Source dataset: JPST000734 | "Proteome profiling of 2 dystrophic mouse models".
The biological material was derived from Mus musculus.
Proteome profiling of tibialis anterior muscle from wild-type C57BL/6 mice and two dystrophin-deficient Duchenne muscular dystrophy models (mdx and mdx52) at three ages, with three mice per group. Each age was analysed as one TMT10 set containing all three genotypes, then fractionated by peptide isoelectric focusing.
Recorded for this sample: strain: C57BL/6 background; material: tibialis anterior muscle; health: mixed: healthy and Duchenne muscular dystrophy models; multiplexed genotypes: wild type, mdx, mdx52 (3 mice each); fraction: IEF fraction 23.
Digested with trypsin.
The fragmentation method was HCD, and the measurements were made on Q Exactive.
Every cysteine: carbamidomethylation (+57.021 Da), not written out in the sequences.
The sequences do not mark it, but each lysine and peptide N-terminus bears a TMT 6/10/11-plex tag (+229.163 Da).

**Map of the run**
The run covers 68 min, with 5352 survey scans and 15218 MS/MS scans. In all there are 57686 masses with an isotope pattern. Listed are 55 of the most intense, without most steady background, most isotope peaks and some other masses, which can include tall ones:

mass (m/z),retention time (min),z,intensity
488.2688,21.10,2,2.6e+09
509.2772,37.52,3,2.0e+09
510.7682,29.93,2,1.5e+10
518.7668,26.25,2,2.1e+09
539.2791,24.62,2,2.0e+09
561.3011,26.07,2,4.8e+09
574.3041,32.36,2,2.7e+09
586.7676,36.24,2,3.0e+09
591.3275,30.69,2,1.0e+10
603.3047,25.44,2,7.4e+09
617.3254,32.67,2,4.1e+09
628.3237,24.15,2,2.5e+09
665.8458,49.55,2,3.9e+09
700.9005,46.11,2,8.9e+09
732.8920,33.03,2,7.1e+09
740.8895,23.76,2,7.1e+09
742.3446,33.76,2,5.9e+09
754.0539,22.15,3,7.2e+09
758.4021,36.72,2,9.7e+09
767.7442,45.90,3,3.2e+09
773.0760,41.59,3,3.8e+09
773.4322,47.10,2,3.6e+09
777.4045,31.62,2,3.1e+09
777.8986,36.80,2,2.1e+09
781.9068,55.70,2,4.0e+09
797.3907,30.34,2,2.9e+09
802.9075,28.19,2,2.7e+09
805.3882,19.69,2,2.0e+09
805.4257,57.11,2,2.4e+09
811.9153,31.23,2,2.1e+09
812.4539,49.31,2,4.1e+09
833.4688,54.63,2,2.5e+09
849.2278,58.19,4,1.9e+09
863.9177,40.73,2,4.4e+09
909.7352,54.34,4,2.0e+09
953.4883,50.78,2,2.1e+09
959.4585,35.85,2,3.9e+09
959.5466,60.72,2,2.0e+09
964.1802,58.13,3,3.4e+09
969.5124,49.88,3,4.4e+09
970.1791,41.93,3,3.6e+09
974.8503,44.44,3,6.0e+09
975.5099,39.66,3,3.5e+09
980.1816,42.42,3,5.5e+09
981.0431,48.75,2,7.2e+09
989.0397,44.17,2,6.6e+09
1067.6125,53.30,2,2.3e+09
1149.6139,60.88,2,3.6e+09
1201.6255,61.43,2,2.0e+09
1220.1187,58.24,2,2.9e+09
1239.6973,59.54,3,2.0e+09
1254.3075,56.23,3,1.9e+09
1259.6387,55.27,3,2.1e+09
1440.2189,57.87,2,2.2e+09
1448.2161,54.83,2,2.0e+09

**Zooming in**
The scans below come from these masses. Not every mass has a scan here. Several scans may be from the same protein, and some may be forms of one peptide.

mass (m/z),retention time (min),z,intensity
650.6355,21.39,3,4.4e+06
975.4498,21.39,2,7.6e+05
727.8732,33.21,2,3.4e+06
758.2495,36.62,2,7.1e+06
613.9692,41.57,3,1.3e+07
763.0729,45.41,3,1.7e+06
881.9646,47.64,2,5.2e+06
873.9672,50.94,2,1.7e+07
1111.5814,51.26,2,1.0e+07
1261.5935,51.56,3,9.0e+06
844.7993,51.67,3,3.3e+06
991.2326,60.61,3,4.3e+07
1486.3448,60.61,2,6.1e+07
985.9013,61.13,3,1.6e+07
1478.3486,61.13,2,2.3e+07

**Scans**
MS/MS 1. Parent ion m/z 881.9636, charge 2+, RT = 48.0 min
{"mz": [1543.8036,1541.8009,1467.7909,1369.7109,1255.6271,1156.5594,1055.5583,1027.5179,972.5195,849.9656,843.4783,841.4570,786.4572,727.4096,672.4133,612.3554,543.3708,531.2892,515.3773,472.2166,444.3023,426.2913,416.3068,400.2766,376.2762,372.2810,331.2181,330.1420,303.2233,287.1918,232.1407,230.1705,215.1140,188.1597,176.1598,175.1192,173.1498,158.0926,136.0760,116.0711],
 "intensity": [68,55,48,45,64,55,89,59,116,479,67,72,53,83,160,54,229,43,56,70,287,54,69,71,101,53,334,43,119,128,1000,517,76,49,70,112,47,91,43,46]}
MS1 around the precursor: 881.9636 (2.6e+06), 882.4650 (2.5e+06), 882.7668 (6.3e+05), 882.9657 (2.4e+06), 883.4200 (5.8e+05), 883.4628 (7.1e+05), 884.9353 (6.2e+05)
Leading candidate: TLVENGEM[Oxidation]ILADGR
Estimated probability: 0.99
Runners-up: none
Assignments: 158.0926: y1-NH3; 175.1192: y1; 215.1140: y2-NH3; 230.1705: intact tag; 232.1407: y2; 303.2233: a1; 330.1420: y3-NH3; 331.2181: b1; 416.3068: a2; 426.2913: b2-H2O; 444.3023: b2; 515.3773: a3; 531.2892: y5; 543.3708: b3; 672.4133: b4; 727.4096: y7-CH4SO; 786.4572: b5; 843.4783: b6; 849.9656: parent-CH4SO(2+); 972.5195: b7; 1027.5179: y10-CH4SO; 1055.5583: b8-CH4SO; 1156.5594: y11-CH4SO; 1255.6271: y12-CH4SO; 1467.7909: b12-CH4SO

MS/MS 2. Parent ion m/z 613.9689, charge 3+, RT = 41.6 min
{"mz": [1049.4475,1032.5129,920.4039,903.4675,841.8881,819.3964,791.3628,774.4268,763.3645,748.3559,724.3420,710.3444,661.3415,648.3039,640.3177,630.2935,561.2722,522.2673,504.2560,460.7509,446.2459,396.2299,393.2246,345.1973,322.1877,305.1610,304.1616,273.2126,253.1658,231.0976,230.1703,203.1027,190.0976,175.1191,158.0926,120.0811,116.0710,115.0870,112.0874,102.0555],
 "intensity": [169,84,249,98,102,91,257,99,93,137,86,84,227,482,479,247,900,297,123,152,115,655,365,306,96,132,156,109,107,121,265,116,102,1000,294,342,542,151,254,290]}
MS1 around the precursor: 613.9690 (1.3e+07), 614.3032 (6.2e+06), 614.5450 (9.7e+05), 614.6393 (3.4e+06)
Leading candidate: DTDSE[Methyl]EEIREAFR
Estimated probability: 0.90
Runners-up: none
Assignments: 102.0555: imm E; 112.0874: imm R-NH3; 120.0811: imm F; 158.0926: y1-NH3; 175.1191: y1; 203.1027: SE[Methyl]-CO internal; 230.1703: intact tag; 231.0976: SE[Methyl] internal; 305.1610: y2-NH3; 322.1877: y2; 345.1973: b1; 393.2246: y3; 396.2299: y6(2+); 446.2459: b2; 460.7509: y7(2+); 504.2560: y4-H2O; 522.2673: y4; 561.2722: b3; 630.2935: b4-H2O; 640.3177: y10(2+); 648.3039: b4; 661.3415: y5-NH3; 724.3420: b10(2+); 748.3559: y12(2+); 763.3645: a5; 774.4268: y6-NH3; 791.3628: b5; 903.4675: y7-NH3; 920.4039: b6; 1032.5129: y8-NH3; 1049.4475: b7

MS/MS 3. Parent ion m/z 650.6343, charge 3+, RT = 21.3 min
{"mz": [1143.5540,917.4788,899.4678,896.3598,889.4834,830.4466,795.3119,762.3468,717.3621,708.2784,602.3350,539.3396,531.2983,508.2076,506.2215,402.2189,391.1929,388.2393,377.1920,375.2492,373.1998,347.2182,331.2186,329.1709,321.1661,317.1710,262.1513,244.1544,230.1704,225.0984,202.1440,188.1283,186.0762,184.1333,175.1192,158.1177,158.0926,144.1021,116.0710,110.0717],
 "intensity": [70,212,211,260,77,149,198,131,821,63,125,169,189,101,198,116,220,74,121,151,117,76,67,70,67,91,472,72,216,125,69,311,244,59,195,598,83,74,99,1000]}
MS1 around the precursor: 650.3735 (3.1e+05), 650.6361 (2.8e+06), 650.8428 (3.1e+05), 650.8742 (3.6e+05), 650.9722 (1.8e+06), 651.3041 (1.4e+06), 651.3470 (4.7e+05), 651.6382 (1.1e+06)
Leading candidate: TGE[Methyl]ADLSHTSSDDESR
Estimated probability: 0.90
Runners-up: none
Assignments: 110.0717: imm H; 158.0926: y1-NH3; 175.1192: y1; 225.0984: SH internal; 230.1704: intact tag; 262.1513: y2; 331.2186: b1; 388.2393: b2; 391.1929: y3; 506.2215: y4; 508.2076: y9-H2O(2+); 531.2983: b3; 602.3350: b4; 708.2784: y6; 717.3621: b5; 795.3119: y7; 830.4466: b6; 889.4834: a7; 896.3598: y8; 899.4678: b7-H2O; 917.4788: b7

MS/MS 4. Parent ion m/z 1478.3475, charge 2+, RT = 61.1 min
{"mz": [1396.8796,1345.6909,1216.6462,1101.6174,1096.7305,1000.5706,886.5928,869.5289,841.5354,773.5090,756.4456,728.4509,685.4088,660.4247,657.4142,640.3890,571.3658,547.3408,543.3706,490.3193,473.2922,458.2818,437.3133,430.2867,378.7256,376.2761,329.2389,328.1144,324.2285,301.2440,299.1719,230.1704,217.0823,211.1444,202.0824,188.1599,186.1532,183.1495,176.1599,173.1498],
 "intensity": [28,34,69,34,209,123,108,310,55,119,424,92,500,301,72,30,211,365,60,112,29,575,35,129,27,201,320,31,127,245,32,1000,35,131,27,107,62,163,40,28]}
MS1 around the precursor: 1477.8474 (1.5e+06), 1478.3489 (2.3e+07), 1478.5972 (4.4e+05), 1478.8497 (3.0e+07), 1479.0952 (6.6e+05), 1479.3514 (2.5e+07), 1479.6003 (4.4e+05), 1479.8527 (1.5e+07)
Leading candidate: VELNALMTDETISNVPILILGNK
Estimated probability: 0.99
Runners-up: none
Assignments: 183.1495: PI-CO internal; 202.0824: SN internal; 211.1444: PI internal; 217.0823: TD internal; 230.1704: intact tag; 299.1719: LNA internal; 301.2440: a1; 324.2285: PIL internal; 329.2389: b1; 376.2761: y1; 430.2867: a2; 437.3133: PILI internal; 458.2818: b2; 473.2922: y2-NH3; 490.3193: y2; 543.3706: a3; 547.3408: y3; 571.3658: b3; 657.4142: a4; 660.4247: y4; 685.4088: b4; 728.4509: a5; 756.4456: b5; 773.5090: y5; 841.5354: a6; 869.5289: b6; 886.5928: y6; 1000.5706: b7; 1096.7305: y8; 1101.6174: b8; 1216.6462: b9; 1345.6909: b10; 1396.8796: y11

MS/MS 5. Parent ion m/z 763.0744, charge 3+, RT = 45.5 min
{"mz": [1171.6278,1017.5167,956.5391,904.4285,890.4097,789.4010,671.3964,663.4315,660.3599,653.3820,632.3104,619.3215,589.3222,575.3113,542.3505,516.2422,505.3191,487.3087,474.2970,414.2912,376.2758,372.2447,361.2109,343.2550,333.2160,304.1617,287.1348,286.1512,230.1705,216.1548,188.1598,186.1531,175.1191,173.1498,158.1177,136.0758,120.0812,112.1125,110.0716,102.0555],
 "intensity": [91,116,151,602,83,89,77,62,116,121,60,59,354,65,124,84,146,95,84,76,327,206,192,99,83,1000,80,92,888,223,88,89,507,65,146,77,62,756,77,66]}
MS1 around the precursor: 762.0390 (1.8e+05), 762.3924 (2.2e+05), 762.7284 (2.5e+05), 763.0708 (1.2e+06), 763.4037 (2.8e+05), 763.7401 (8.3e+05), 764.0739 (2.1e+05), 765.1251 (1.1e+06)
Leading candidate: MLDAEDIVNSPKPDER
Estimated probability: 0.75
Runners-up: none
Assignments: 102.0555: imm E; 175.1191: y1; 230.1705: intact tag; 286.1512: y2-H2O; 287.1348: y2-NH3; 304.1617: y2; 333.2160: a1; 361.2109: b1; 474.2970: b2; 516.2422: y4; 542.3505: SPK internal; 589.3222: b3; 660.3599: b4; 789.4010: b5; 904.4285: b6; 1017.5167: b7; 1171.6278: y8

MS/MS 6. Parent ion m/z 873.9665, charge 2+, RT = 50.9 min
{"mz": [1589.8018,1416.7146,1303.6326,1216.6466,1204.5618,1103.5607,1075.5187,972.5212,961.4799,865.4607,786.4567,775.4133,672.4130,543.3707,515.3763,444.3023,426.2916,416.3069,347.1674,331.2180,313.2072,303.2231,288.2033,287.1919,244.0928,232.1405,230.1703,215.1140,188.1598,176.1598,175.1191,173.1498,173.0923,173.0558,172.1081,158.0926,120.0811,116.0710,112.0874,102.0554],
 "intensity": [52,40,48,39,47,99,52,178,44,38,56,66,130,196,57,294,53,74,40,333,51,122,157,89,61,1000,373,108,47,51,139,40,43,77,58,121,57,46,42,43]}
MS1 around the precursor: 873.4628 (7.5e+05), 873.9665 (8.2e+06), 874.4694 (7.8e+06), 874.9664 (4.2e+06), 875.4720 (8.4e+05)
Against scan 1, the neutral mass is about 15.99 Da lighter. Shared peaks include scan 1's b1, b2, b3, b4, b5, b7, y1 and y2.
Leading candidate: TLVENGEMILADGR
Estimated probability: 0.99
Runners-up: none
Assignments: 102.0554: imm E; 112.0874: imm R-NH3; 158.0926: y1-NH3; 173.0558: DG internal; 175.1191: y1; 215.1140: y2-NH3; 230.1703: intact tag; 232.1405: y2; 244.0928: EN internal; 303.2231: a1; 331.2180: b1; 347.1674: y3; 416.3069: a2; 426.2916: b2-H2O; 444.3023: b2; 515.3763: a3; 543.3707: b3; 672.4130: b4; 775.4133: y7; 786.4567: b5; 865.4607: parent-NH3(2+); 961.4799: y9; 972.5212: b7; 1075.5187: y10; 1103.5607: b8; 1204.5618: y11; 1216.6466: b9; 1303.6326: y12; 1416.7146: y13

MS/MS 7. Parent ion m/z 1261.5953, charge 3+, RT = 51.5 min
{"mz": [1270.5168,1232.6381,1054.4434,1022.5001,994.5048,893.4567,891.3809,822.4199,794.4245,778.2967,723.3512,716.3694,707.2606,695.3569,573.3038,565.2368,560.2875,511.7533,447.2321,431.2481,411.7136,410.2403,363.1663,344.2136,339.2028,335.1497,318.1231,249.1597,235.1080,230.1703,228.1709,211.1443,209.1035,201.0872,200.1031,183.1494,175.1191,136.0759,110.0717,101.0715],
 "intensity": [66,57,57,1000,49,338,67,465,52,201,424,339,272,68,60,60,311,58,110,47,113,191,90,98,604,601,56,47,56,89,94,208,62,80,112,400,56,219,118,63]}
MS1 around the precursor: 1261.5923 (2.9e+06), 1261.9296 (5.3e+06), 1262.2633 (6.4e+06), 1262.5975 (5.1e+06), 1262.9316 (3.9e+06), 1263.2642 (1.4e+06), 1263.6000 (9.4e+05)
Leading candidate: NSEYVAEPIQAYIIPSGDAHQSEYIAPCDCR
Estimated probability: 0.99
Runners-up: none
Assignments: 101.0715: imm Q; 110.0717: imm H; 136.0759: imm Y; 175.1191: y1; 183.1494: PI-CO internal; 200.1031: QA internal; 201.0872: AE internal; 209.1035: AH internal; 211.1443: PI internal; 230.1703: intact tag; 235.1080: AY internal; 318.1231: y2-NH3; 335.1497: y2; 339.2028: PIQ internal; 344.2136: b1; 363.1663: QAY internal; 410.2403: PIQA internal; 431.2481: b2; 560.2875: b3; 565.2368: PSGDAH internal; 573.3038: PIQAY internal; 695.3569: a4; 707.2606: y5; 723.3512: b4; 778.2967: y6; 794.4245: a5; 822.4199: b5; 891.3809: y7; 893.4567: b6; 994.5048: a7; 1022.5001: b7; 1054.4434: y8; 1232.6381: b9; 1270.5168: y10

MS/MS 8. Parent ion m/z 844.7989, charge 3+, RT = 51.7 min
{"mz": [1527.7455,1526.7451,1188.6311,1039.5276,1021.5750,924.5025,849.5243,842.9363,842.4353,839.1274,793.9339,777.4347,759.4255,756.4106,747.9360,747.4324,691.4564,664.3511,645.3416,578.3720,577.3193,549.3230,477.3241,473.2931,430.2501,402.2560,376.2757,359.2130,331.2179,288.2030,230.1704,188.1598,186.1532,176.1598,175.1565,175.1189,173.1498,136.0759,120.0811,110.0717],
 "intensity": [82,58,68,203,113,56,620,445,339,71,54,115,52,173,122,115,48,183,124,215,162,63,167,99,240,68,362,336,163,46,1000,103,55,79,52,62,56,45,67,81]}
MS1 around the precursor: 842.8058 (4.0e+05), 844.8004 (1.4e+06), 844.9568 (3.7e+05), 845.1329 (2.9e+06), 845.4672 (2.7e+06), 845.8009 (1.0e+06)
Leading candidate: EAFSLFDKDGDGTITTK
Estimated probability: 0.99
Runners-up: none
Assignments: 120.0811: imm F; 230.1704: intact tag; 331.2179: a1; 359.2130: b1; 376.2757: y1; 402.2560: a2; 430.2501: b2; 473.2931: DK internal; 477.3241: y2; 549.3230: a3; 577.3193: b3; 578.3720: y3; 645.3416: DKDG internal; 664.3511: b4; 691.4564: y4; 747.4324: y10(2+); 747.9360: y10(2+) iso1; 756.4106: b9(2+); 759.4255: b5-H2O; 777.4347: b5; 839.1274: parent-NH3(3+); 842.4353: b11(2+); 842.9363: b11(2+) iso1; 849.5243: y6; 924.5025: b6; 1021.5750: y8; 1039.5276: b7

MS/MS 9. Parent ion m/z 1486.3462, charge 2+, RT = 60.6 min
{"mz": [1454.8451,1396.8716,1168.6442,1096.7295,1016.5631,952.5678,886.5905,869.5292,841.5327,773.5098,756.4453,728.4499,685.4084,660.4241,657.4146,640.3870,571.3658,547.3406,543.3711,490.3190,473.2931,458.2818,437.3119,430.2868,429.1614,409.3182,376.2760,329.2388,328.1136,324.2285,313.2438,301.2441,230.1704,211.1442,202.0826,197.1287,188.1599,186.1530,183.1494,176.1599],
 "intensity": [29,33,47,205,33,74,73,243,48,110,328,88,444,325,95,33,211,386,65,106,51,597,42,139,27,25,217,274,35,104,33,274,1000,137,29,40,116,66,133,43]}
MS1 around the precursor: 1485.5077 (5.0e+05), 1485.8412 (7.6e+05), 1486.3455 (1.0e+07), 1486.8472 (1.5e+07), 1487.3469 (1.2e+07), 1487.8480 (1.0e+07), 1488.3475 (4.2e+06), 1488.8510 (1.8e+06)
Compared with scan 4, the neutral mass is about 16.00 Da heavier. The peaks in common include scan 4's y1, y2, y3, y4, y5, y6, y8 and y11. Shifted by that mass: scan 4's b7 to 1016.5631.
Leading candidate: VELNALM[Oxidation]TDETISNVPILILGNK
Estimated probability: 0.99
Runners-up: none
Assignments: 183.1494: PI-CO internal; 197.1287: VP internal; 202.0826: SN internal; 211.1442: PI internal; 230.1704: intact tag; 301.2441: a1; 324.2285: PIL internal; 329.2388: b1; 376.2760: y1; 430.2868: a2; 437.3119: PILI internal; 458.2818: b2; 473.2931: y2-NH3; 490.3190: y2; 543.3711: a3; 547.3406: y3; 571.3658: b3; 657.4146: a4; 660.4241: y4; 685.4084: b4; 728.4499: a5; 756.4453: b5; 773.5098: y5; 841.5327: a6; 869.5292: b6; 886.5905: y6; 952.5678: b7-CH4SO; 1016.5631: b7; 1096.7295: y8; 1168.6442: b9-CH4SO; 1396.8716: y11

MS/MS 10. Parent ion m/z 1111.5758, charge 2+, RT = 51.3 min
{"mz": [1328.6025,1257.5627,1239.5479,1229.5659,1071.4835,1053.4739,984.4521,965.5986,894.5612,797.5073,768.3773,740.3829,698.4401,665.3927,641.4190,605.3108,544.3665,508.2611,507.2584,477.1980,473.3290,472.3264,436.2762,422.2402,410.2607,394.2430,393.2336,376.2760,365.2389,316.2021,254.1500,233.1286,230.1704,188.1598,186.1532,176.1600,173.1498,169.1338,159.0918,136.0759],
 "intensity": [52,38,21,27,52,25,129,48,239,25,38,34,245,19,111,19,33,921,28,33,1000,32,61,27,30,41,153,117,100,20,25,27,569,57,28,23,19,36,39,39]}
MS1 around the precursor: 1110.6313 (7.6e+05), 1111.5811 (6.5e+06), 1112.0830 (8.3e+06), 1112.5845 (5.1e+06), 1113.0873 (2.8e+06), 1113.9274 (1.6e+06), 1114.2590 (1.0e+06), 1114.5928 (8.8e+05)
Leading candidate: YDPYTDSWAPVGPAPK
Estimated probability: 0.90
Runners-up: none
Assignments: 136.0759: imm Y; 159.0918: imm W; 230.1704: intact tag; 254.1500: PVG internal; 365.2389: a1; 376.2760: y1; 393.2336: b1; 422.2402: PVGPA internal; 473.3290: y2; 477.1980: DPYT internal; 508.2611: b2; 544.3665: y3; 605.3108: b3; 641.4190: y4; 698.4401: y5; 740.3829: a4; 768.3773: b4; 797.5073: y6; 894.5612: y7; 965.5986: y8; 984.4521: b6; 1053.4739: b7-H2O; 1071.4835: b7; 1229.5659: a8; 1239.5479: b8-H2O; 1257.5627: b8; 1328.6025: b9

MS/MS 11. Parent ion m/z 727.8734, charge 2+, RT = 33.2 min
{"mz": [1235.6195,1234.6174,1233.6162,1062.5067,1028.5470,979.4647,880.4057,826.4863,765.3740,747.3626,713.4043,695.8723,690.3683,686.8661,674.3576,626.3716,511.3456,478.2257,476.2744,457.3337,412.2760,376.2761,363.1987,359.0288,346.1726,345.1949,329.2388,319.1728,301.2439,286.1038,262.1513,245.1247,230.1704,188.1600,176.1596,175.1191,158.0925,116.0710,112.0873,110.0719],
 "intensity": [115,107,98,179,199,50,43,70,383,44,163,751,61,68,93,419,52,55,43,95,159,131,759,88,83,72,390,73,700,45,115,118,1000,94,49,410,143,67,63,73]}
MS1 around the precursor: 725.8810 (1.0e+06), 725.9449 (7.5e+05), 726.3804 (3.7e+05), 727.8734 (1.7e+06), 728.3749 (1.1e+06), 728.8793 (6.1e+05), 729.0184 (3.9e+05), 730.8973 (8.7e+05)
Leading candidate: VM[Oxidation]VDSISDTSR
Estimated probability: 0.99
Runners-up: none
Assignments: 112.0873: imm R-NH3; 158.0925: y1-NH3; 175.1191: y1; 230.1704: intact tag; 245.1247: y2-NH3; 262.1513: y2; 301.2439: a1; 329.2388: b1; 346.1726: y3-NH3; 363.1987: y3; 412.2760: b2-CH4SO; 476.2744: b2; 478.2257: y4; 511.3456: b3-CH4SO; 626.3716: b4-CH4SO; 690.3683: b4; 695.8723: parent-CH4SO(2+); 713.4043: b5-CH4SO; 747.3626: y7-H2O; 765.3740: y7; 826.4863: b6-CH4SO; 880.4057: y8; 979.4647: y9; 1028.5470: b8-CH4SO; 1062.5067: y10-CH4SO

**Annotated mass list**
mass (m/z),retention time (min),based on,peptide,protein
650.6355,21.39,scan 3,TGE[Methyl]ADLSHTSSDDESR,Obscn
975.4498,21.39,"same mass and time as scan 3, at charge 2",TGE[Methyl]ADLSHTSSDDESR,Obscn
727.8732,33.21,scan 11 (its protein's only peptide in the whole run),VM[Oxidation]VDSISDTSR,Skt (rests on one peptide)
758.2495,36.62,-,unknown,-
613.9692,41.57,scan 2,DTDSE[Methyl]EEIREAFR,Calm1 (or a close relative)
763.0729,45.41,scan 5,MLDAEDIVNSPKPDER (uncertain),-
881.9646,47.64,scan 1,TLVENGEM[Oxidation]ILADGR,Vwa8
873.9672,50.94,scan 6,TLVENGEMILADGR,Vwa8
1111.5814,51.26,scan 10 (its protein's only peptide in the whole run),YDPYTDSWAPVGPAPK,Klhl30 (rests on one peptide)
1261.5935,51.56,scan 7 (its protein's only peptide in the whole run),NSEYVAEPIQAYIIPSGDAHQSEYIAPCDCR,Xpnpep1 (rests on one peptide)
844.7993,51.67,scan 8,EAFSLFDKDGDGTITTK,Calm1
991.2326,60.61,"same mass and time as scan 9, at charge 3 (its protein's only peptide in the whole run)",VELNALM[Oxidation]TDETISNVPILILGNK,Sar1a (rests on one peptide)
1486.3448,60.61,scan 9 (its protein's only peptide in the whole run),VELNALM[Oxidation]TDETISNVPILILGNK,Sar1a (rests on one peptide)
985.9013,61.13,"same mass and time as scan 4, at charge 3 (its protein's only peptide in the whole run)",VELNALMTDETISNVPILILGNK,Sar1a (rests on one peptide)
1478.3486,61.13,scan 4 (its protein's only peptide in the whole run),VELNALMTDETISNVPILILGNK,Sar1a (rests on one peptide)

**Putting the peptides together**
- Scans 2 and 8: 2 peptides of Calmodulin-1 (Calm1, P0DP26). These scans cover residues 15-31 and 79-91 of its 149 residues. 1 of the peptides could also come from a close relative.